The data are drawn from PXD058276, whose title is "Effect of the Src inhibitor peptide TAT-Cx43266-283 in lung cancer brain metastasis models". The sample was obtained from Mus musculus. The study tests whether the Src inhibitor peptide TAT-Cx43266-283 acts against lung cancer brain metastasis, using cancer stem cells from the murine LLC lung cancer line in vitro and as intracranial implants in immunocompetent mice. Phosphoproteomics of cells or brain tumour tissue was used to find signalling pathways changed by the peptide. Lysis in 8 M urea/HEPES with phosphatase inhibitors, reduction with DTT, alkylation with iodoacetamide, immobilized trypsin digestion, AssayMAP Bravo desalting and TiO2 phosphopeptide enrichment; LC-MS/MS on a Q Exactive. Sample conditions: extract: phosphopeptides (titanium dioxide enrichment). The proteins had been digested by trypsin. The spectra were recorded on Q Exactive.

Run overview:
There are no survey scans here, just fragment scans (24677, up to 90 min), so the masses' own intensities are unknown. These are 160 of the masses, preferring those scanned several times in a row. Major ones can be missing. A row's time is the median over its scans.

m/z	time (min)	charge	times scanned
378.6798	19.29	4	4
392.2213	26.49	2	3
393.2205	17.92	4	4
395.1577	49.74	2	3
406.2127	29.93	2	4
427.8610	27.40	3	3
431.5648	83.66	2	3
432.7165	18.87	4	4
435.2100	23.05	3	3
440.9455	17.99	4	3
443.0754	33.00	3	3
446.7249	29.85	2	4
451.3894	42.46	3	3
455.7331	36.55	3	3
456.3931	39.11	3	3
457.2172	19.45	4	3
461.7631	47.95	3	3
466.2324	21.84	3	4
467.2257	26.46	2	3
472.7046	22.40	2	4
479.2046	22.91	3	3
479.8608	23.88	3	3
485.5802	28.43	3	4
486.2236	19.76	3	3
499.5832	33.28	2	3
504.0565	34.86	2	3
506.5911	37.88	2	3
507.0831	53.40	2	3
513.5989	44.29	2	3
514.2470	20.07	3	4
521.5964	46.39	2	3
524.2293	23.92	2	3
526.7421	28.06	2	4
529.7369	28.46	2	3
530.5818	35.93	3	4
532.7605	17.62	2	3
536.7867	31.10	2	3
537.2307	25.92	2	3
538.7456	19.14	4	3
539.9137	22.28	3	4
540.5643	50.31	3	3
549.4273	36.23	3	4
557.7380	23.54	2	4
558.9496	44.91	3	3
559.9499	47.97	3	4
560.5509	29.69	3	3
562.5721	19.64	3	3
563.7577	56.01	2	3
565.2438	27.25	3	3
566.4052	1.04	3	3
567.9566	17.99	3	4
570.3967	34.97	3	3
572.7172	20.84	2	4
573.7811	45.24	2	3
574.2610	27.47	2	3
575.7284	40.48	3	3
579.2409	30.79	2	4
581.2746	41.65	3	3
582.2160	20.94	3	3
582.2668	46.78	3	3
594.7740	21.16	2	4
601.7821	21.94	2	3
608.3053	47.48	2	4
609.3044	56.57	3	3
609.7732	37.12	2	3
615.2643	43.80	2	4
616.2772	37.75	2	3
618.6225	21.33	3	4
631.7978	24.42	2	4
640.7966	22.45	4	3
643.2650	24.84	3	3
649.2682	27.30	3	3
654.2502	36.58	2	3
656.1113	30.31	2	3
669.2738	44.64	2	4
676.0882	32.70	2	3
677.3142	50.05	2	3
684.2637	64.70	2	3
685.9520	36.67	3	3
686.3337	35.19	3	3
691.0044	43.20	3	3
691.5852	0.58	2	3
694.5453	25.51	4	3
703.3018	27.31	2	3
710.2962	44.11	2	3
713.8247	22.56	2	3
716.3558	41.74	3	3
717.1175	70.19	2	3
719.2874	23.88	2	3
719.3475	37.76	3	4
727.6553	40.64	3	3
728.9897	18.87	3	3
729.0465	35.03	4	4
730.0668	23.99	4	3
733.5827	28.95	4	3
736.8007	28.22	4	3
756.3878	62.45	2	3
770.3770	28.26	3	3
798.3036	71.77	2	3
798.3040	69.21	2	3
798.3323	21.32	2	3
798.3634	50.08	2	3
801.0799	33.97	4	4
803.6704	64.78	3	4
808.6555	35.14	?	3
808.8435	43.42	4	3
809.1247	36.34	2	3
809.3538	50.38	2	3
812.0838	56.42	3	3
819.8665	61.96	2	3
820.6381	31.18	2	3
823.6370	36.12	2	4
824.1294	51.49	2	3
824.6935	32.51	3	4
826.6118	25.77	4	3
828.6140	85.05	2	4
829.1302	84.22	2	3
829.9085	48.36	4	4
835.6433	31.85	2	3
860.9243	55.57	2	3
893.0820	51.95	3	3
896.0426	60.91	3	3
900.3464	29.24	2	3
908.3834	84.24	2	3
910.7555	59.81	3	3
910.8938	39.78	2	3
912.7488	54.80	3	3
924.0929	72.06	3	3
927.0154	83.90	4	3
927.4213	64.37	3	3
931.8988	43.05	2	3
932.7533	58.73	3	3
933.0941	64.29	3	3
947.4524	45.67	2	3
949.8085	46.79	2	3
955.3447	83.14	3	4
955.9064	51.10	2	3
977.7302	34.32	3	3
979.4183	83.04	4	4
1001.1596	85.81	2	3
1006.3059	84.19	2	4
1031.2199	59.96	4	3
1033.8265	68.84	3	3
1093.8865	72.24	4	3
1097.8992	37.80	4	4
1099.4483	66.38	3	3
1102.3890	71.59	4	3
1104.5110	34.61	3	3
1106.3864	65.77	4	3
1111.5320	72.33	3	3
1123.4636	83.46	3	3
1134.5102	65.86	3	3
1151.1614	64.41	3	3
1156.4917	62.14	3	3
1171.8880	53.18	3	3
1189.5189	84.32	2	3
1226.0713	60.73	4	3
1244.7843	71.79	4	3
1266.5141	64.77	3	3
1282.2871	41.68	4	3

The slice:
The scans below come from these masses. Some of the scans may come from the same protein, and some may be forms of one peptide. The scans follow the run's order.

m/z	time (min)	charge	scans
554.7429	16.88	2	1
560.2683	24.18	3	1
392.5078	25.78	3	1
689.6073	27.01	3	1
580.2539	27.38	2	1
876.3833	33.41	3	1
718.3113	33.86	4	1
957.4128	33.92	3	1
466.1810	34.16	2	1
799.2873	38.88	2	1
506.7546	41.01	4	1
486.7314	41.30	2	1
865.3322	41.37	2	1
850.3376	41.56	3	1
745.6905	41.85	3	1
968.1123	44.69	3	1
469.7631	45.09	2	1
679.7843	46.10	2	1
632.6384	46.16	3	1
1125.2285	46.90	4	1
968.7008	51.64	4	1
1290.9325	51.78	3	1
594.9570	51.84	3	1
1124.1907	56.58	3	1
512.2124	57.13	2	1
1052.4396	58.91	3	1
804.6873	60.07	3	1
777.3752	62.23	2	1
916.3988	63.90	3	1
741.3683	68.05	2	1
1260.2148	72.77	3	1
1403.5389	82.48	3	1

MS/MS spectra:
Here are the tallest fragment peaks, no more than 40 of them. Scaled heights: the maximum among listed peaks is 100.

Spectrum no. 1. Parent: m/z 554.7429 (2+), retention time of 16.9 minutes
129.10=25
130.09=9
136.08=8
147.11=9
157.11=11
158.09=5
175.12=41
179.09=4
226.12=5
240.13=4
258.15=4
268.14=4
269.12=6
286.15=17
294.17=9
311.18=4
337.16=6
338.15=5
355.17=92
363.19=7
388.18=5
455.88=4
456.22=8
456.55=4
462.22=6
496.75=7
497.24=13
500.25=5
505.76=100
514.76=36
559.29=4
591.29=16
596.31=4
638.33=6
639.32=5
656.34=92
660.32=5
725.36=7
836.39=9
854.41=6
Proposed sequence: RES[+79.9663]PPSAER (confidence 0.99)
From: Tensin-3 (Tns3, Q5SSZ5)
Assigned peaks: 175.12 = y1 | 559.29 = y5 | 656.34 = y6 | 286.15 = b2 | 157.11 = y1-H2O | 158.09 = y1-NH3 | 638.33 = y6-H2O | 639.32 = y6-NH3 | 725.36 = y7-H3PO4 | 363.19 = y7-H3PO4++ | 854.41 = y8-H3PO4 | 268.14 = b2-H2O | 269.12 = b2-NH3 | 355.17 = b3-H3PO4 | 836.39 = b8-H3PO4 | 505.76 = prec-H3PO4++

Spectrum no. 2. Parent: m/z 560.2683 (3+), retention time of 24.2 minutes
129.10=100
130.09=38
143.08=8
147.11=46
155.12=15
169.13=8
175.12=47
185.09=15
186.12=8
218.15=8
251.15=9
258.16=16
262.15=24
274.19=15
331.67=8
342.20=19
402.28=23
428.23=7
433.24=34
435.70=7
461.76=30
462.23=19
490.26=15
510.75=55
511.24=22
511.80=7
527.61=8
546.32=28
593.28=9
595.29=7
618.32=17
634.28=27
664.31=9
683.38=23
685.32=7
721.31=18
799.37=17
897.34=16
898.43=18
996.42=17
Proposed sequence: RTS[+79.9663]TQENVHLSQAK (confidence 0.65) / RTST[+79.9663]QENVHLSQAK (confidence 0.30)
From: Membrane-bound glycerophospholipid O-acyltransferase 2 (Mboat2, Q8R3I2)
Assigned peaks, taking the likeliest candidate: 147.11 = y1 | 218.15 = y2 | 433.24 = y4 | 546.32 = y5 | 683.38 = y6 | 342.20 = y6++ | 258.16 = b2 | 897.34 = b7 | 996.42 = b8 | 129.10 = y1-H2O | 130.09 = y1-NH3 | 428.23 = b4-H3PO4 | 685.32 = b6-H3PO4 | 799.37 = b7-H3PO4 | 898.43 = b8-H3PO4 | 527.61 = prec-H3PO4+++

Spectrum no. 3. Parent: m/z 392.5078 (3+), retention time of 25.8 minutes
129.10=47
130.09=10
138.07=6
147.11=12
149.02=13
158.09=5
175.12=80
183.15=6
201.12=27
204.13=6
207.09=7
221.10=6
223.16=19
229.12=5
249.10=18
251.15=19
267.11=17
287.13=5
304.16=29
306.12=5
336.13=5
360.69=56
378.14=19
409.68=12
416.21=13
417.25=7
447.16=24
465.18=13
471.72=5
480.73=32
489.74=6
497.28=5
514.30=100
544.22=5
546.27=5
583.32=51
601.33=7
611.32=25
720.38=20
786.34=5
Proposed sequence: VEEHS[+79.9663]PLER (confidence 0.99)
From: Voltage-dependent L-type calcium channel subunit beta-3 (Cacnb3, P54285)
Assigned peaks: 175.12 = y1 | 304.16 = y2 | 417.25 = y3 | 514.30 = y4 | 409.68 = y6++ | 229.12 = b2 | 158.09 = y1-NH3 | 287.13 = y2-NH3 | 497.28 = y4-NH3 | 583.32 = y5-H3PO4 | 720.38 = y6-H3PO4 | 360.69 = y6-H3PO4++ | 489.74 = y8-H3PO4++ | 201.12 = a2 | 249.10 = internal EH-H2O | 267.11 = internal EH | 378.14 = internal S[+79.9663]PL

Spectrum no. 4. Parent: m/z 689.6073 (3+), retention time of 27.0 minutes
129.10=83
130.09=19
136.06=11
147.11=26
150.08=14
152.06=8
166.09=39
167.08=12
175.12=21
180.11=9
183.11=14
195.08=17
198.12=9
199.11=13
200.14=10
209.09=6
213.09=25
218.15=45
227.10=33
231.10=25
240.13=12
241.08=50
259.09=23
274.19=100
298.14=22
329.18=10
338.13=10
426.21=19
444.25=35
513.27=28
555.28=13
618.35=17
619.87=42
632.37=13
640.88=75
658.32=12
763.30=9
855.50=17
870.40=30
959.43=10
Proposed sequence: unknown

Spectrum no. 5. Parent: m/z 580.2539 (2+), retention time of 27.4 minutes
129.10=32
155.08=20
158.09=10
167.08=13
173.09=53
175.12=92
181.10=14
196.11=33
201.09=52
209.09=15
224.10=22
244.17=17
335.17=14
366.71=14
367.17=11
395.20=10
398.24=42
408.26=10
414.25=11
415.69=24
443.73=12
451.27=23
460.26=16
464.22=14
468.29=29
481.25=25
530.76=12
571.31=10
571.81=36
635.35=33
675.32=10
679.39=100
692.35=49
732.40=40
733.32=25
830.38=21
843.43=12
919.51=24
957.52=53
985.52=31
Proposed sequence: AEEPPAS[+79.9663]PGPK (confidence 0.99)
From: DDB1- and CUL4-associated factor 5 (Dcaf5, Q80T85)
Assigned peaks: 244.17 = y2 | 398.24 = y4 | 367.17 = y7++ | 830.38 = y8 | 415.69 = y8++ | 201.09 = b2 | 129.10 = y1-H2O | 635.35 = y7-H3PO4 | 732.40 = y8-H3PO4 | 366.71 = y8-H3PO4++ | 173.09 = a2

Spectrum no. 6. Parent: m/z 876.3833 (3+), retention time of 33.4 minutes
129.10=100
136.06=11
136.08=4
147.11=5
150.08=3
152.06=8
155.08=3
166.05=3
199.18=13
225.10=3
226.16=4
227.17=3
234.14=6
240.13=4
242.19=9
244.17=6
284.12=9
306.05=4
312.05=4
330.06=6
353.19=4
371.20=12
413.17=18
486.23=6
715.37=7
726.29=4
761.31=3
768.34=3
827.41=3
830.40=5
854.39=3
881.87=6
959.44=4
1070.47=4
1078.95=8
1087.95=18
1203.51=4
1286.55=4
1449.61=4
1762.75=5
Proposed sequence: LLKPGEEPSEYT[+79.9663]DEEDTKDHSK (confidence 0.75) / LLKPGEEPS[+79.9663]EYTDEEDTKDHSK (confidence 0.25)
From: Membrane-associated progesterone receptor component 2 (Pgrmc2, Q80UU9)
Assigned peaks, taking the likeliest candidate: 147.11 = y1 | 234.14 = y2 | 371.20 = y3 | 486.23 = y4 | 715.37 = y6 | 830.40 = y7 | 959.44 = y8 | 1203.51 = y10 | 227.17 = b2 | 129.10 = y1-H2O | 353.19 = y3-H2O | 1070.47 = y9-H2O | 1286.55 = y11-H3PO4 | 1449.61 = y12-H3PO4 | 881.87 = y15-H3PO4++ | 1087.95 = y19-H3PO4++ | 199.18 = a2 | 284.12 = internal PGE | 413.17 = internal PGEE | 136.08 = imm Y

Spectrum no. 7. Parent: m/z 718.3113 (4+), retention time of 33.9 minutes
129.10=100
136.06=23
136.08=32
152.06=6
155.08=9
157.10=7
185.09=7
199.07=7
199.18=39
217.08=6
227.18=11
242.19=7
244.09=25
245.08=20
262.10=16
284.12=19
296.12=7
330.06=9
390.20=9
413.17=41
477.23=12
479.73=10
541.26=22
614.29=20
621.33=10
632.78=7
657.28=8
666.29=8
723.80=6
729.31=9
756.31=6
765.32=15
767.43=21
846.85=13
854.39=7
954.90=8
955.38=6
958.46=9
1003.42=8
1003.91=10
Proposed sequence: LLKPGEEPSEYT[+79.9663]DEEDTKDHSKQD (confidence 0.95)
From: Membrane-associated progesterone receptor component 2 (Pgrmc2, Q80UU9)
Assigned peaks: 262.10 = y2 | 390.20 = y3 | 477.23 = y4 | 614.29 = y5 | 729.31 = y6 | 958.46 = y8 | 479.73 = y8++ | 666.29 = y11++ | 723.80 = y12++ | 227.18 = b2 | 767.43 = b7 | 244.09 = y2-H2O | 245.08 = y2-NH3 | 657.28 = y11-H2O++ | 765.32 = y13-H3PO4++ | 846.85 = y14-H3PO4++ | 1003.42 = y17-H3PO4++ | 199.18 = a2 | 155.08 = internal PG | 157.10 = internal PS-CO | 185.09 = internal PS | 199.07 = internal SE-H2O | 217.08 = internal SE | 242.19 = internal LK | 284.12 = internal PGE | 413.17 = internal PGEE | 136.08 = imm Y

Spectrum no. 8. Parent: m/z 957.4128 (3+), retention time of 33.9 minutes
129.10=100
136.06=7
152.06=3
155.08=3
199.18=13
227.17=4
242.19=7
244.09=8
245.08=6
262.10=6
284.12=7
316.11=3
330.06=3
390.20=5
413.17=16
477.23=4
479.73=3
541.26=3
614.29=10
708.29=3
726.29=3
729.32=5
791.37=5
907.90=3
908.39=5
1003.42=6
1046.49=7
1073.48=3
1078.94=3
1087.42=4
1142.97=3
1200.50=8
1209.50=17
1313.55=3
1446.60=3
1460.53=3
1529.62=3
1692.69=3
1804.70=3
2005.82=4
The same neutral mass as scan 7, at another charge and at about the same time. The peaks in common include that scan's b2, y2, y3, y4, y5, y6 and y8++.
Proposed sequence: LLKPGEEPSEYT[+79.9663]DEEDTKDHSKQD (confidence 0.65) / LLKPGEEPS[+79.9663]EYTDEEDTKDHSKQD (confidence 0.30)
From: Membrane-associated progesterone receptor component 2 (Pgrmc2, Q80UU9)
Assigned peaks, taking the likeliest candidate: 262.10 = y2 | 390.20 = y3 | 477.23 = y4 | 614.29 = y5 | 729.32 = y6 | 479.73 = y8++ | 1073.48 = y9 | 1446.60 = y12 | 227.17 = b2 | 244.09 = y2-H2O | 245.08 = y2-NH3 | 1313.55 = y11-H2O | 1529.62 = y13-H3PO4 | 1692.69 = y14-H3PO4 | 2005.82 = y17-H3PO4 | 1003.42 = y17-H3PO4++ | 1209.50 = y21-H3PO4++ | 907.90 = b16-H3PO4++ | 199.18 = a2 | 284.12 = internal PGE | 316.11 = internal GEE | 413.17 = internal PGEE

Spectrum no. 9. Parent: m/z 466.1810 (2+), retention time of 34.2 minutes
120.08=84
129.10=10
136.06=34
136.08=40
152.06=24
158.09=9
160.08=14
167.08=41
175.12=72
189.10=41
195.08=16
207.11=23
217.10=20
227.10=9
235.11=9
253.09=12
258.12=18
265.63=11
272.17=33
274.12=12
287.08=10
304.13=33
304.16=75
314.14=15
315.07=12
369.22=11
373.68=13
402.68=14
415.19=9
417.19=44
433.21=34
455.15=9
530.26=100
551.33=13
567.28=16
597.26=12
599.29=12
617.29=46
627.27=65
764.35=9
Proposed sequence: S[+79.9663]FSPEER (confidence 0.98)
From: Tight junction protein 2 (Tjp2, Q9Z0U1)
Assigned peaks: 175.12 = y1 | 304.16 = y2 | 433.21 = y3 | 530.26 = y4 | 265.63 = y4++ | 617.29 = y5 | 764.35 = y6 | 315.07 = b2 | 158.09 = y1-NH3 | 415.19 = y3-H2O | 599.29 = y5-H2O | 373.68 = y6-H2O++ | 217.10 = b2-H3PO4 | 304.13 = b3-H3PO4 | 287.08 = a2 | 417.19 = prec-H3PO4++ | 207.11 = internal FS-CO | 227.10 = internal PE | 235.11 = internal FS | 120.08 = imm F

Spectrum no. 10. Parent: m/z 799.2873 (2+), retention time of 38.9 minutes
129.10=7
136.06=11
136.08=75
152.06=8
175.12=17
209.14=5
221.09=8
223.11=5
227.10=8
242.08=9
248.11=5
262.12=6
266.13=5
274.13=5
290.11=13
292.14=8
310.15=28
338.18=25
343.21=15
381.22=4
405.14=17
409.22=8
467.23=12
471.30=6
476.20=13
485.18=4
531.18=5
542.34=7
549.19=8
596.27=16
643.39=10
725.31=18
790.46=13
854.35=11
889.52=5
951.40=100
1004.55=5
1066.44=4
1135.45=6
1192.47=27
Proposed sequence: GSYGS[+79.9663]DPEEEEYR (confidence 0.98)
From: Tight junction protein 2 (Tjp2, Q9Z0U1)
Assigned peaks: 175.12 = y1 | 338.18 = y2 | 467.23 = y3 | 596.27 = y4 | 725.31 = y5 | 854.35 = y6 | 951.40 = y7 | 476.20 = y7++ | 1066.44 = y8 | 1135.45 = y9-H3PO4 | 1192.47 = y10-H3PO4 | 290.11 = b3-H2O | 549.19 = b6-H3PO4 | 221.09 = internal YG | 227.10 = internal PE | 136.08 = imm Y

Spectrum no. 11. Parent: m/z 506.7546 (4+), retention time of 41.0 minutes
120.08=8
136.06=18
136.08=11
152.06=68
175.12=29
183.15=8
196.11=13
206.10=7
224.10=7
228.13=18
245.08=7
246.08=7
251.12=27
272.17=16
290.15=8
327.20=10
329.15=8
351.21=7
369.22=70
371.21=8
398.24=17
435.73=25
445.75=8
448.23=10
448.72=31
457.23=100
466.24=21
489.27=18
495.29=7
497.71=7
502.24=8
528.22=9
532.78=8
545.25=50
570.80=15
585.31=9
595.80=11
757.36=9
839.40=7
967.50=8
Proposed sequence: unassigned

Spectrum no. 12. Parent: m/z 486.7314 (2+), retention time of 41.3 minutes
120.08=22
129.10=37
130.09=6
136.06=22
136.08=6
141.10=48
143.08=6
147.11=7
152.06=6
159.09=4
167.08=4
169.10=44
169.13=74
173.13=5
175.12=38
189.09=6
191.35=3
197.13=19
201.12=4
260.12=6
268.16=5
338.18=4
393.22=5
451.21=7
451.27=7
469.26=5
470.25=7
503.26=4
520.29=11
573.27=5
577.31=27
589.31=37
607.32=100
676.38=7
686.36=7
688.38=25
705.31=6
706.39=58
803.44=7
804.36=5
Proposed sequence: APVSS[+79.9663]LYR (confidence 0.80) / APVS[+79.9663]SLYR (confidence 0.15)
From: Protocadherin gamma-C3 (Pcdhgc3, Q91XX1)
Assigned peaks, taking the likeliest candidate: 175.12 = y1 | 338.18 = y2 | 451.27 = y3 | 705.31 = y5 | 804.36 = y6 | 451.21 = y7++ | 169.10 = b2 | 268.16 = b3 | 520.29 = y4-H3PO4 | 607.32 = y5-H3PO4 | 706.39 = y6-H3PO4 | 803.44 = y7-H3PO4 | 141.10 = a2 | 169.13 = internal PV-CO | 197.13 = internal PV | 136.08 = imm Y

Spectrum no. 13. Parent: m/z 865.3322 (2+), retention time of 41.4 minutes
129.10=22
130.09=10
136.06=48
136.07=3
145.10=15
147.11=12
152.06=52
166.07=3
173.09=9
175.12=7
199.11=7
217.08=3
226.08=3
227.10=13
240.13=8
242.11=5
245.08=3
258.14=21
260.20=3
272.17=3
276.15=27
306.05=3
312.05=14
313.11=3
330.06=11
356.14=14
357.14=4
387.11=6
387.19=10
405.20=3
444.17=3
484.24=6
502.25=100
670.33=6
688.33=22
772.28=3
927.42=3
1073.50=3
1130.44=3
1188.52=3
Proposed sequence: TAS[+79.9663]DSDEQQWPEEK (confidence 0.75) / TASDS[+79.9663]DEQQWPEEK (confidence 0.25)
From: Sister chromatid cohesion protein PDS5 homolog B (Pds5b, Q4VA53)
Assigned peaks, taking the likeliest candidate: 147.11 = y1 | 276.15 = y2 | 405.20 = y3 | 502.25 = y4 | 688.33 = y5 | 1073.50 = y8 | 1188.52 = y9 | 173.09 = b2 | 129.10 = y1-H2O | 130.09 = y1-NH3 | 258.14 = y2-H2O | 387.19 = y3-H2O | 484.24 = y4-H2O | 670.33 = y5-H2O | 927.42 = y7-NH3 | 242.11 = b3-H3PO4 | 357.14 = b4-H3PO4 | 444.17 = b5-H3PO4 | 1130.44 = b10-H3PO4 | 145.10 = a2 | 199.11 = internal PE-CO | 217.08 = internal DE-CO | 227.10 = internal PE | 245.08 = internal DE | 356.14 = internal PEE

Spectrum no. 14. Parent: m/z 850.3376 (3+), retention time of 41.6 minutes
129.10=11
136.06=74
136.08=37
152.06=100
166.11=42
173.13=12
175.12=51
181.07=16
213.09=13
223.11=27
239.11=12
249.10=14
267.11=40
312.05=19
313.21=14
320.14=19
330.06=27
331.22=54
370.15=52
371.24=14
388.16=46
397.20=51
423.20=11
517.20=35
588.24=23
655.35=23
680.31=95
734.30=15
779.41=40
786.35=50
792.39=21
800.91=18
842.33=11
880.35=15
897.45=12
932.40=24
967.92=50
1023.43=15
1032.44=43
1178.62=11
Proposed sequence: SYHEAYEPDYGGGYS[+79.9663]PSYDRR (confidence 0.90)
From: Tight junction protein 2 (Tjp2, Q9Z0U1)
Assigned peaks: 175.12 = y1 | 331.22 = y2 | 166.11 = y2++ | 397.20 = y6++ | 388.16 = b3 | 517.20 = b4 | 588.24 = b5 | 880.35 = b7 | 313.21 = y2-H2O | 680.31 = y12-H3PO4++ | 786.35 = y14-H3PO4++ | 932.40 = y16-H3PO4++ | 967.92 = y17-H3PO4++ | 1032.44 = y18-H3PO4++ | 370.15 = b3-H2O | 223.11 = a2 | 213.09 = internal PD | 239.11 = internal HE-CO | 249.10 = internal HE-H2O | 267.11 = internal HE | 136.08 = imm Y

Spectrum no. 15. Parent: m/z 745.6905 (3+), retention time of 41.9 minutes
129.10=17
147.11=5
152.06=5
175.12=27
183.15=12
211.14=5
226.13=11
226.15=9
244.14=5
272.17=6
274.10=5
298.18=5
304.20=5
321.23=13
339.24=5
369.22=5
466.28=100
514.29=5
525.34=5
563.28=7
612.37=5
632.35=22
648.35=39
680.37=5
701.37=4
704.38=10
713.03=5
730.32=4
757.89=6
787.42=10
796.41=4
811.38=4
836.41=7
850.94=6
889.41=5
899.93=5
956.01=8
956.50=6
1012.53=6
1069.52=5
Proposed sequence: KPLSVSPSTDGLRS[+79.9663]PS[+79.9663]PPPR (confidence 0.99)
From: Isoform 2 of Sorbin and SH3 domain-containing protein 2 (Sorbs2, Q3UTJ2-2) (or a close relative)
Assigned peaks: 175.12 = y1 | 272.17 = y2 | 369.22 = y3 | 466.28 = y4 | 730.32 = y6 | 226.15 = b2 | 339.24 = b3 | 525.34 = b5 | 612.37 = b6 | 1012.53 = b10 | 632.35 = y6-H3PO4 | 563.28 = y10-H3PO4++ | 899.93 = y17-H3PO4++ | 321.23 = b3-H2O | 298.18 = b6-NH3++ | 704.38 = b14-H3PO4++ | 836.41 = b16-H3PO4++ | 713.03 = prec-H3PO4+++ | 183.15 = internal PL-CO | 211.14 = internal PL

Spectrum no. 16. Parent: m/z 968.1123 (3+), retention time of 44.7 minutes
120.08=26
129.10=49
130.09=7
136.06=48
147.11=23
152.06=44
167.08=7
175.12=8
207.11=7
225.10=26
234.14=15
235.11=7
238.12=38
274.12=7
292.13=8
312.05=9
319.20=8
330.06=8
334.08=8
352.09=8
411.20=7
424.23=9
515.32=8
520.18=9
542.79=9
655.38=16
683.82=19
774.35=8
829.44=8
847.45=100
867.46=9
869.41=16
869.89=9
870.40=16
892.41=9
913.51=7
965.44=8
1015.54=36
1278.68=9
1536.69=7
Proposed sequence: FSGFSAAKPNNSEQAPSS[+79.9663]PAPGTSLSASK (confidence 0.70) / FSGFSAAKPNNSEQAPS[+79.9663]SPAPGTSLSASK (confidence 0.20)
From: DNA ligase 3 (Lig3, P97386)
Assigned peaks, taking the likeliest candidate: 147.11 = y1 | 234.14 = y2 | 847.45 = y9 | 424.23 = y9++ | 1015.54 = y11 | 683.82 = y14++ | 235.11 = b2 | 292.13 = b3 | 1536.69 = b15 | 129.10 = y1-H2O | 130.09 = y1-NH3 | 829.44 = y9-H2O | 274.12 = b3-H2O | 207.11 = a2 | 334.08 = internal PSS[+79.9663]-H2O | 352.09 = internal PSS[+79.9663] | 520.18 = internal PSS[+79.9663]PA | 120.08 = imm F

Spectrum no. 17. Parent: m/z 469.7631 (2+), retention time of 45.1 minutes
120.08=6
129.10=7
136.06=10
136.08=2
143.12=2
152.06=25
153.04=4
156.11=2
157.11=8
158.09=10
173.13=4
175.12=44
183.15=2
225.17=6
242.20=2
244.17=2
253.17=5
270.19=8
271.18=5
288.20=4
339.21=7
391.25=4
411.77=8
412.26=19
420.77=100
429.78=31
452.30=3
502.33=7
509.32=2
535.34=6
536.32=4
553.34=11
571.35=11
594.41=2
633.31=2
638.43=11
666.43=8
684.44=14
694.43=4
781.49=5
Proposed sequence: RLS[+79.9663]LTLR (confidence 0.95)
From: Cyclin-dependent kinase 17 (Cdk17, Q8K0D0)
Assigned peaks: 175.12 = y1 | 288.20 = y2 | 502.33 = y4 | 270.19 = b2 | 157.11 = y1-H2O | 158.09 = y1-NH3 | 271.18 = y2-NH3 | 571.35 = y5-H3PO4 | 684.44 = y6-H3PO4 | 253.17 = b2-NH3 | 339.21 = b3-H3PO4 | 452.30 = b4-H3PO4 | 553.34 = b5-H3PO4 | 633.31 = b5-H2O | 666.43 = b6-H3PO4 | 242.20 = a2 | 420.77 = prec-H3PO4++

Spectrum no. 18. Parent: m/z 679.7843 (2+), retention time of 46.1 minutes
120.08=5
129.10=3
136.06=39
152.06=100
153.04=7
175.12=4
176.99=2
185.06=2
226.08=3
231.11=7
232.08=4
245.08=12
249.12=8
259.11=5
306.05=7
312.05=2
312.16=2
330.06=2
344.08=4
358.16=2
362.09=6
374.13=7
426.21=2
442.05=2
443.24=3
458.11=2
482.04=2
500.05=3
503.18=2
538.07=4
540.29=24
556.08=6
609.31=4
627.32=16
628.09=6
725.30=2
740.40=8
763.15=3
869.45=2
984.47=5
Proposed sequence: EFDELSPS[+79.9663]AQR (confidence 0.85) / EFDELS[+79.9663]PSAQR (confidence 0.10)
From: Sarcoplasmic/endoplasmic reticulum calcium ATPase 2 (Atp2a2, O55143)
Assigned peaks, taking the likeliest candidate: 175.12 = y1 | 725.30 = y6 | 443.24 = y4-H3PO4 | 540.29 = y5-H3PO4 | 627.32 = y6-H3PO4 | 740.40 = y7-H3PO4 | 869.45 = y8-H3PO4 | 984.47 = y9-H3PO4 | 259.11 = b2-H2O | 374.13 = b3-H2O | 503.18 = b4-H2O | 249.12 = a2 | 358.16 = internal DEL | 120.08 = imm F

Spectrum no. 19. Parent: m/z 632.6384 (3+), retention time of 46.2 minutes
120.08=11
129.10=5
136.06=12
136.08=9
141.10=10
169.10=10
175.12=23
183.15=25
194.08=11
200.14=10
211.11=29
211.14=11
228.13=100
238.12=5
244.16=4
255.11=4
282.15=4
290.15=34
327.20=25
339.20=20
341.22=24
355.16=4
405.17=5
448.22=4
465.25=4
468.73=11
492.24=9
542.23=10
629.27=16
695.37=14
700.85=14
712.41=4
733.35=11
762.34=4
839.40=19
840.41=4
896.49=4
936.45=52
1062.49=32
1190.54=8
Proposed sequence: VQVAPLQGS[+79.9663]PPLSHDDR (confidence 0.99)
From: Tight junction protein 2 (Tjp2, Q9Z0U1)
Assigned peaks: 175.12 = y1 | 290.15 = y2 | 405.17 = y3 | 542.23 = y4 | 629.27 = y5 | 839.40 = y7 | 936.45 = y8 | 468.73 = y8++ | 228.13 = b2 | 327.20 = b3 | 194.08 = y3-H2O++ | 1062.49 = y10-H3PO4 | 1190.54 = y11-H3PO4 | 700.85 = y13-H3PO4++ | 211.11 = b2-NH3 | 200.14 = a2 | 141.10 = internal AP-CO | 169.10 = internal AP | 183.15 = internal PL-CO | 211.14 = internal PL | 339.20 = internal PLQ

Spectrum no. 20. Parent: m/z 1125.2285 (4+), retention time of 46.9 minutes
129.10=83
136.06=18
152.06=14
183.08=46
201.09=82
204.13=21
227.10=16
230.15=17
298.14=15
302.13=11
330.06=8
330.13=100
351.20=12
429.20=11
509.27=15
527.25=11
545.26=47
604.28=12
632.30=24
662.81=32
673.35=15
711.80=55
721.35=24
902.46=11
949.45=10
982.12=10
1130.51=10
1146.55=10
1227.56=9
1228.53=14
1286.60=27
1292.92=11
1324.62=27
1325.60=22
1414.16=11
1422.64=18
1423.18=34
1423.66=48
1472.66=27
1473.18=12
Proposed sequence: not identified

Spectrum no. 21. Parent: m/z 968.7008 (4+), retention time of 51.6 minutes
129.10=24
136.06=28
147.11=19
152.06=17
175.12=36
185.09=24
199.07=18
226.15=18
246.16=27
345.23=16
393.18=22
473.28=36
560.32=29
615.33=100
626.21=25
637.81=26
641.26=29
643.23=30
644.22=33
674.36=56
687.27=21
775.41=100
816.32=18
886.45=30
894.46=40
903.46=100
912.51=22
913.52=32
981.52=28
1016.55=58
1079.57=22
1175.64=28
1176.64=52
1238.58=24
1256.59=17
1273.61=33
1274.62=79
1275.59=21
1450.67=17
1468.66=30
Proposed sequence: ETPSC[+57.0215]PKPVQDTQPPES[+79.9663]PVENSEQLLQTNSGAVAR picked at isotope +1 (confidence 0.60) / ETPSC[+57.0215]PKPVQDTQPPESPVENS[+79.9663]EQLLQTNSGAVAR picked at isotope +1 (confidence 0.10) / ET[+79.9663]PSC[+57.0215]PKPVQDTQPPESPVENSEQLLQTNSGAVAR picked at isotope +1 (confidence 0.05) / ETPS[+79.9663]C[+57.0215]PKPVQDTQPPESPVENSEQLLQTNSGAVAR picked at isotope +1 (confidence 0.05)
From: Mitochondrial antiviral-signaling protein (Mavs, Q8VCF0)
Assigned peaks, taking the likeliest candidate: 175.12 = y1 | 246.16 = y2 | 345.23 = y3 | 473.28 = y5 | 560.32 = y6 | 674.36 = y7 | 775.41 = y8 | 903.46 = y9 | 1016.55 = y10 | 1468.66 = b13 | 886.45 = y9-NH3 | 1450.67 = b13-H2O | 687.27 = internal PPES[+79.9663]PV

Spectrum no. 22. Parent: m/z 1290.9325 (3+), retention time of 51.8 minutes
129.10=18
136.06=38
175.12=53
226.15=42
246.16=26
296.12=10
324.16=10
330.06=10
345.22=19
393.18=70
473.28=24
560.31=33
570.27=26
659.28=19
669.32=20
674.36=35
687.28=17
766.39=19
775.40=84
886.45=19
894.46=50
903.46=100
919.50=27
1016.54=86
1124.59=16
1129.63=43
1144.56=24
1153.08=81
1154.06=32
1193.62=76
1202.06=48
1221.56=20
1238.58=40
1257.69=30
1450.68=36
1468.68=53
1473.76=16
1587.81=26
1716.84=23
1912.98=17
Proposed sequence: ETPSC[+57.0215]PKPVQDTQPPES[+79.9663]PVENSEQLLQTNSGAVAR (confidence 0.90)
From: Mitochondrial antiviral-signaling protein (Mavs, Q8VCF0)
Assigned peaks: 175.12 = y1 | 246.16 = y2 | 345.22 = y3 | 473.28 = y5 | 560.31 = y6 | 674.36 = y7 | 775.40 = y8 | 903.46 = y9 | 1016.54 = y10 | 1129.63 = y11 | 1257.69 = y12 | 1473.76 = y14 | 1587.81 = y15 | 1716.84 = y16 | 1912.98 = y18 | 1202.06 = y22++ | 1468.68 = b13 | 1153.08 = y22-H3PO4++ | 1221.56 = b11-H2O | 226.15 = internal PK | 324.16 = internal PPE | 570.27 = internal PSC[+57.0215]PK | 669.32 = internal PVQDTQ | 687.28 = internal PPES[+79.9663]PV

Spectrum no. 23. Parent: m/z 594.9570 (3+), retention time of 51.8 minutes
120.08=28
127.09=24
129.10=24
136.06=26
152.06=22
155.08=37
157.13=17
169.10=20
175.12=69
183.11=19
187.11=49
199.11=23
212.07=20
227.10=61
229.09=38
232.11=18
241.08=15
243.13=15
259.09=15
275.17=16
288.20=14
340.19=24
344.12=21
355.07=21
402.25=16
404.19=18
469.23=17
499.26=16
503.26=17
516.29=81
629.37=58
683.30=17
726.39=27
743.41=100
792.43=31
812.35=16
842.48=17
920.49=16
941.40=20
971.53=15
Proposed sequence: NNDPELEEVNLNNIR (confidence 0.99)
From: Tropomodulin-1 (Tmod1, P49813)
Assigned peaks: 175.12 = y1 | 288.20 = y2 | 402.25 = y3 | 516.29 = y4 | 629.37 = y5 | 743.41 = y6 | 842.48 = y7 | 971.53 = y8 | 229.09 = b2 | 344.12 = b3 | 683.30 = b6 | 812.35 = b7 | 499.26 = y4-NH3 | 726.39 = y6-NH3 | 212.07 = b2-NH3 | 199.11 = internal PE-CO | 227.10 = internal PE | 241.08 = internal EE-H2O | 243.13 = internal EL | 259.09 = internal EE | 340.19 = internal PEL | 469.23 = internal PELE

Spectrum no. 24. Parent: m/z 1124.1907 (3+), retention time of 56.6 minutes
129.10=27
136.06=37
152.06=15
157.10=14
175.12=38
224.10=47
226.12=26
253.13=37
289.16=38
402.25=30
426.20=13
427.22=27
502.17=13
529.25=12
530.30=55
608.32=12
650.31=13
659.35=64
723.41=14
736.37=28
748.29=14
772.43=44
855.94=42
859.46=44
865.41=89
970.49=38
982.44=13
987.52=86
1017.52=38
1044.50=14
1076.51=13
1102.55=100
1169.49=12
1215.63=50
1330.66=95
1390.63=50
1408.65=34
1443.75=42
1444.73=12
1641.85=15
Proposed sequence: VTNGVHQEPNTGSSPGS[+79.9663]PTLDIDQSIEQLNR (confidence 0.85) / VTNGVHQEPNTGSS[+79.9663]PGSPTLDIDQSIEQLNR (confidence 0.05)
From: Tensin-3 (Tns3, Q5SSZ5)
Assigned peaks, taking the likeliest candidate: 175.12 = y1 | 289.16 = y2 | 402.25 = y3 | 530.30 = y4 | 659.35 = y5 | 772.43 = y6 | 859.46 = y7 | 987.52 = y8 | 1102.55 = y9 | 1215.63 = y10 | 1330.66 = y11 | 1443.75 = y12 | 1641.85 = y14 | 608.32 = b6 | 736.37 = b7 | 865.41 = b8 | 1076.51 = b10 | 1408.65 = b14 | 970.49 = y8-NH3 | 855.94 = y15-H3PO4++ | 1390.63 = b14-H2O | 129.10 = internal GV-CO | 157.10 = internal GV | 427.22 = internal PTLD

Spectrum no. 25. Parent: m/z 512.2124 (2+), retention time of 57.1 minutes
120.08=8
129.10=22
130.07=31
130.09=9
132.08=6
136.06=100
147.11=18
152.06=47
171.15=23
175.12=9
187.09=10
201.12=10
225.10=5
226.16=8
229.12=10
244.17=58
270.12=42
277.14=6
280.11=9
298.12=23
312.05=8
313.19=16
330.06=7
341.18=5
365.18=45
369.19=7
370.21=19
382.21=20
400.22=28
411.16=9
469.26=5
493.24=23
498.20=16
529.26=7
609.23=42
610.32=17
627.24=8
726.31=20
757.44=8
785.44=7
Proposed sequence: [-17.0265]-QWVESS[+79.9663]PK (confidence 0.98)
From: Tensin-3 (Tns3, Q5SSZ5)
Assigned peaks: 147.11 = y1 | 244.17 = y2 | 411.16 = y3 | 498.20 = y4 | 627.24 = y5 | 726.31 = y6 | 298.12 = b2 | 129.10 = y1-H2O | 130.09 = y1-NH3 | 226.16 = y2-H2O | 313.19 = y3-H3PO4 | 400.22 = y4-H3PO4 | 529.26 = y5-H3PO4 | 609.23 = y5-H2O | 280.11 = b2-H2O | 270.12 = a2 | 369.19 = a3 | 201.12 = internal VE-CO | 229.12 = internal VE

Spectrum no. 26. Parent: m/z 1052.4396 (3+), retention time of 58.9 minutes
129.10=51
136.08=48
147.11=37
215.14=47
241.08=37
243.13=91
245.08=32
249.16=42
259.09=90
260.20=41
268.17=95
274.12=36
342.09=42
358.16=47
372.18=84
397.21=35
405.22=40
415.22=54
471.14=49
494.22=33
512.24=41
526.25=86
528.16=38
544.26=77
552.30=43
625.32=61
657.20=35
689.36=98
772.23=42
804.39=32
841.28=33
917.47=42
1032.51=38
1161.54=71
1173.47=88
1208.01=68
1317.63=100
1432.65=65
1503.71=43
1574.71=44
Proposed sequence: ATIEEVPS[+79.9663]EDEGEDAADGVEDLDHYELK (confidence 0.95)
From: Expressed sequence AA414768 (AA414768, A0ABJ3HP67)
Assigned peaks: 147.11 = y1 | 260.20 = y2 | 552.30 = y4 | 689.36 = y5 | 804.39 = y6 | 917.47 = y7 | 1032.51 = y8 | 1161.54 = y9 | 1317.63 = y11 | 1432.65 = y12 | 1503.71 = y13 | 1574.71 = y14 | 415.22 = b4 | 544.26 = b5 | 129.10 = y1-H2O | 1208.01 = y22-H3PO4++ | 268.17 = b3-H2O | 397.21 = b4-H2O | 526.25 = b5-H2O | 625.32 = b6-H2O | 215.14 = internal TI | 241.08 = internal EE-H2O | 243.13 = internal IE | 245.08 = internal ED | 259.09 = internal EE | 358.16 = internal EEV | 372.18 = internal IEE | 136.08 = imm Y

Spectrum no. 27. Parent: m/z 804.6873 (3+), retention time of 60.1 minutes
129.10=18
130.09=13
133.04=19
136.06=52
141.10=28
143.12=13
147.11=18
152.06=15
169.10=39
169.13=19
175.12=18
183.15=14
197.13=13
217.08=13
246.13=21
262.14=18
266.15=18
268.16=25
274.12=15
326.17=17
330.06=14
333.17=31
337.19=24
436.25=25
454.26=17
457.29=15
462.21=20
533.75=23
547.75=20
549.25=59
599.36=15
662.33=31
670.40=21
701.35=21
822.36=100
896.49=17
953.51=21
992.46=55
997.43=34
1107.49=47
Proposed sequence: APVSVAC[+57.0215]GGES[+79.9663]PLDGIC[+57.0215]LSEADK (confidence 0.98)
From: Transforming acidic coiled-coil-containing protein 1 (Tacc1, Q6Y685)
Assigned peaks: 147.11 = y1 | 262.14 = y2 | 333.17 = y3 | 462.21 = y4 | 549.25 = y5 | 662.33 = y6 | 822.36 = y7 | 992.46 = y9 | 1107.49 = y10 | 169.10 = b2 | 268.16 = b3 | 454.26 = b5 | 129.10 = y1-H2O | 130.09 = y1-NH3 | 337.19 = b4-H2O | 436.25 = b5-H2O | 997.43 = b11-H3PO4 | 141.10 = a2 | 169.13 = internal PV-CO | 197.13 = internal PV | 217.08 = internal SE | 246.13 = internal IC[+57.0215]-CO | 274.12 = internal IC[+57.0215] | 326.17 = internal PLD | 133.04 = imm C(cam)

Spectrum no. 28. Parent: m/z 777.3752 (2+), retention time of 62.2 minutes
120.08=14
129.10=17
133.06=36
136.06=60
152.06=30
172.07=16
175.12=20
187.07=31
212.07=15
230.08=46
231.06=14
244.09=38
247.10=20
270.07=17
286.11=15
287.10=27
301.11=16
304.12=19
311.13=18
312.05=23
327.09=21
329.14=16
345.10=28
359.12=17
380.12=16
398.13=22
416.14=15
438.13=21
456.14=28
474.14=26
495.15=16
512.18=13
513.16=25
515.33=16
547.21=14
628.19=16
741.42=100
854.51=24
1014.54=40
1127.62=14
Proposed sequence: S[+79.9663]ASTLC[+57.0215]LPEVGLAR (confidence 0.55) / SAS[+79.9663]TLC[+57.0215]LPEVGLAR (confidence 0.25) / SAST[+79.9663]LC[+57.0215]LPEVGLAR (confidence 0.10)
From: Rhophilin-2 (Rhpn2, Q8BWR8)
Assigned peaks, taking the likeliest candidate: 175.12 = y1 | 515.33 = y5 | 741.42 = y7 | 854.51 = y8 | 1014.54 = y9 | 1127.62 = y10 | 329.14 = b4-H3PO4

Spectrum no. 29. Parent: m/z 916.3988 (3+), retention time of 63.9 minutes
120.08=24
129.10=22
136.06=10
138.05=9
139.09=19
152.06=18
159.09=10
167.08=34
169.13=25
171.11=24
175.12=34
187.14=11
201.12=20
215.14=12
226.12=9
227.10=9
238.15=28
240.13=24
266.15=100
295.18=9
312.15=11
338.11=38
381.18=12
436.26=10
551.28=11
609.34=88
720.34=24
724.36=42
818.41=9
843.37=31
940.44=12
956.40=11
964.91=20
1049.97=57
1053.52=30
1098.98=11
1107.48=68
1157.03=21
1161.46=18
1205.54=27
Proposed sequence: LGS[+79.9663]PVDGLQDMDRDDLTDDSVFTR (confidence 0.99)
From: Zinc finger protein 318 (Znf318, Q99PP2)
Assigned peaks: 175.12 = y1 | 609.34 = y5 | 724.36 = y6 | 940.44 = y8 | 1053.52 = y9 | 720.34 = y12++ | 843.37 = y14++ | 964.91 = y16++ | 1049.97 = y18++ | 1107.48 = y19++ | 1205.54 = y21++ | 171.11 = b2 | 338.11 = b3 | 956.40 = y16-NH3++ | 240.13 = b3-H3PO4 | 436.26 = b5-H3PO4 | 551.28 = b6-H3PO4 | 187.14 = internal LT-CO | 215.14 = internal LT | 312.15 = internal PVD | 120.08 = imm F

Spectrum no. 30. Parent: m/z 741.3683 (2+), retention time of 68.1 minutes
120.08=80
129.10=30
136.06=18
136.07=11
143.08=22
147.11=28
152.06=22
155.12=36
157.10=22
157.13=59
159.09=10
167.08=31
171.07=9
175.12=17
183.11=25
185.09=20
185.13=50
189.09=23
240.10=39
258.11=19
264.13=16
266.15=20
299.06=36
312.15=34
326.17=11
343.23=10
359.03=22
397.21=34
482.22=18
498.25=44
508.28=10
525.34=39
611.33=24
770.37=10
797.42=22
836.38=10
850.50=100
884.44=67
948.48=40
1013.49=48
Proposed sequence: LASDFPLDLS[+79.9663]PVK (confidence 0.90)
From: Zinc finger protein 462 (Znf462, B1AWL2)
Assigned peaks: 147.11 = y1 | 343.23 = y3 | 948.48 = y8 | 185.13 = b2 | 129.10 = y1-H2O | 525.34 = y5-H3PO4 | 850.50 = y8-H3PO4 | 157.13 = a2 | 326.17 = internal PLD | 120.08 = imm F

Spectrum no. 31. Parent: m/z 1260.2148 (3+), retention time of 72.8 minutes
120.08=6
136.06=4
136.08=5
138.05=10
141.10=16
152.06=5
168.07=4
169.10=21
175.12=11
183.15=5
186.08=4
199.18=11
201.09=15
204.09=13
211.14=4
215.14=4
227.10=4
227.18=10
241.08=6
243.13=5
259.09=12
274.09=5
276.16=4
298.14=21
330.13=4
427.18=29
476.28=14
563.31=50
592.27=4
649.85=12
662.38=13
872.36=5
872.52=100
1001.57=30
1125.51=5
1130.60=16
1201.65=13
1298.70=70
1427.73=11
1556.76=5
Proposed sequence: LIS[+79.9663]DFEDTDGEGGAYTDNELEEPAEEPLVSSITR (confidence 0.60) / LISDFEDT[+79.9663]DGEGGAYTDNELEEPAEEPLVSSITR (confidence 0.15) / LISDFEDTDGEGGAYT[+79.9663]DNELEEPAEEPLVSSITR (confidence 0.10) / LISDFEDTDGEGGAY[+79.9663]TDNELEEPAEEPLVSSITR (confidence 0.05)
From: Tight junction protein 2 (Tjp2, Q9Z0U1)
Assigned peaks, taking the likeliest candidate: 175.12 = y1 | 276.16 = y2 | 476.28 = y4 | 563.31 = y5 | 662.38 = y6 | 872.52 = y8 | 1001.57 = y9 | 1130.60 = y10 | 1201.65 = y11 | 1298.70 = y12 | 649.85 = y12++ | 1427.73 = y13 | 1556.76 = y14 | 227.18 = b2 | 199.18 = a2 | 141.10 = internal PA-CO | 169.10 = internal PA | 183.15 = internal PL-CO | 201.09 = internal AE | 211.14 = internal PL | 215.14 = internal IT | 227.10 = internal EP | 241.08 = internal EE-H2O | 243.13 = internal EL | 259.09 = internal EE | 298.14 = internal EPA | 330.13 = internal AEE | 427.18 = internal EEPA | 120.08 = imm F | 136.08 = imm Y

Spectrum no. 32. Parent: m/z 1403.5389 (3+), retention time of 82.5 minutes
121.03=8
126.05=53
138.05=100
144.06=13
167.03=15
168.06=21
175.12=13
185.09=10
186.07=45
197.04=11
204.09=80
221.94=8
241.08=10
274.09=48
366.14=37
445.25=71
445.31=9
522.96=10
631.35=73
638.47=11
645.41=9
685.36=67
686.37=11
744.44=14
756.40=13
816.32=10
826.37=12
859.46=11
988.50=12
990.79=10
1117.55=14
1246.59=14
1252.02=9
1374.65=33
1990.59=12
Proposed sequence: ENDS[+79.9663]SEEMDVLQASS[+79.9663]PVSDDTT[+79.9663]QEGAEEEDISVGNVR (confidence 0.10) / ENDS[+79.9663]SEEMDVLQASS[+79.9663]PVS[+79.9663]DDTTQEGAEEEDISVGNVR (confidence 0.05) / ENDSS[+79.9663]EEMDVLQASS[+79.9663]PVSDDTT[+79.9663]QEGAEEEDISVGNVR (confidence 0.05) / ENDS[+79.9663]S[+79.9663]EEMDVLQASS[+79.9663]PVSDDTTQEGAEEEDISVGNVR (confidence 0.05)
From: Sister chromatid cohesion protein PDS5 homolog B (Pds5b, Q4VA53), if the peptide is right
Assigned peaks, taking the likeliest candidate: 175.12 = y1 | 445.25 = y4 | 631.35 = y6 | 744.44 = y7 | 859.46 = y8 | 988.50 = y9 | 1117.55 = y10 | 1246.59 = y11 | 1374.65 = y13

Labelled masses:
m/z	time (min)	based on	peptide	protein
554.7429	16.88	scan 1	RES[+79.9663]PPSAER	Tns3
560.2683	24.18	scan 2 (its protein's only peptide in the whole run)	RTS[+79.9663]TQENVHLSQAK (site uncertain)	Mboat2 (rests on one peptide)
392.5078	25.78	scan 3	VEEHS[+79.9663]PLER	Cacnb3
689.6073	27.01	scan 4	unknown	-
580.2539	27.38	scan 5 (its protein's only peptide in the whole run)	AEEPPAS[+79.9663]PGPK	Dcaf5 (rests on one peptide)
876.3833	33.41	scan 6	LLKPGEEPSEYT[+79.9663]DEEDTKDHSK (site uncertain)	Pgrmc2
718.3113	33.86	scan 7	LLKPGEEPSEYT[+79.9663]DEEDTKDHSKQD	Pgrmc2
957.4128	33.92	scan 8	LLKPGEEPSEYT[+79.9663]DEEDTKDHSKQD (site uncertain)	Pgrmc2
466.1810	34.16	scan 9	S[+79.9663]FSPEER	Tjp2
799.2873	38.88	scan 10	GSYGS[+79.9663]DPEEEEYR	Tjp2
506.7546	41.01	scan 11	unknown	-
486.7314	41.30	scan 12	APVSS[+79.9663]LYR (site uncertain)	Pcdhgc3
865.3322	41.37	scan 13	TAS[+79.9663]DSDEQQWPEEK (site uncertain)	Pds5b
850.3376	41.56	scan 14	SYHEAYEPDYGGGYS[+79.9663]PSYDRR	Tjp2
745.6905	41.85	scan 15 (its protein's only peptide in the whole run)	KPLSVSPSTDGLRS[+79.9663]PS[+79.9663]PPPR	Sorbs2 (or a close relative) (rests on one peptide)
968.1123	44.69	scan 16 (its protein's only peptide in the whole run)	FSGFSAAKPNNSEQAPSS[+79.9663]PAPGTSLSASK (site uncertain)	Lig3 (rests on one peptide)
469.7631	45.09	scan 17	RLS[+79.9663]LTLR	Cdk17
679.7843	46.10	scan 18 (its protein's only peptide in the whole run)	EFDELSPS[+79.9663]AQR (site uncertain)	Atp2a2 (rests on one peptide)
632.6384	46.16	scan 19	VQVAPLQGS[+79.9663]PPLSHDDR	Tjp2
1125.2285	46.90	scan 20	unknown	-
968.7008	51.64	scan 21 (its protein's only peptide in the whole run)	ETPSC[+57.0215]PKPVQDTQPPES[+79.9663]PVENSEQLLQTNSGAVAR picked at isotope +1 (site uncertain)	Mavs (rests on one peptide)
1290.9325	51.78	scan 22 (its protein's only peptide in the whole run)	ETPSC[+57.0215]PKPVQDTQPPES[+79.9663]PVENSEQLLQTNSGAVAR	Mavs (rests on one peptide)
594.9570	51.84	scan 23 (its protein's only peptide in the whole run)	NNDPELEEVNLNNIR	Tmod1 (rests on one peptide)
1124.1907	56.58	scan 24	VTNGVHQEPNTGSSPGS[+79.9663]PTLDIDQSIEQLNR (site uncertain)	Tns3
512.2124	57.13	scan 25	[-17.0265]-QWVESS[+79.9663]PK	Tns3
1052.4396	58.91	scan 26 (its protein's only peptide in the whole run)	ATIEEVPS[+79.9663]EDEGEDAADGVEDLDHYELK	Expressed sequence AA414768 (A0ABJ3HP67) (rests on one peptide)
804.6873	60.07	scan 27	APVSVAC[+57.0215]GGES[+79.9663]PLDGIC[+57.0215]LSEADK	Tacc1
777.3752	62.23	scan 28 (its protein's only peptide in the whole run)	S[+79.9663]ASTLC[+57.0215]LPEVGLAR (site uncertain)	Rhpn2 (rests on one peptide)
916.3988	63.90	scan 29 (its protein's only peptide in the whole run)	LGS[+79.9663]PVDGLQDMDRDDLTDDSVFTR	Znf318 (rests on one peptide)
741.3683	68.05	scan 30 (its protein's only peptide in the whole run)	LASDFPLDLS[+79.9663]PVK	Znf462 (rests on one peptide)
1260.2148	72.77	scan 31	LIS[+79.9663]DFEDTDGEGGAYTDNELEEPAEEPLVSSITR (site uncertain)	Tjp2
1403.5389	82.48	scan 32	ENDS[+79.9663]SEEMDVLQASS[+79.9663]PVSDDTT[+79.9663]QEGAEEEDISVGNVR (only a guess)	Pds5b, if the peptide is right

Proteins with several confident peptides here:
- Scans 1, 24 and 25: 3 peptides of Tensin-3 (Tns3, Q5SSZ5). These scans cover residues 674-704 and 932-948 of its 1440 residues.
- Scans 6, 7 and 8: 2 peptides of Membrane-associated progesterone receptor component 2 (Pgrmc2, Q80UU9). These scans cover residues 194-217 of its 217 residues.
- Scans 9, 10, 14, 19 and 31: 5 peptides of Tight junction protein 2 (Tjp2, Q9Z0U1). These scans cover residues 99-115, 225-245, 393-399, 900-933 and 1132-1144 of its 1167 residues.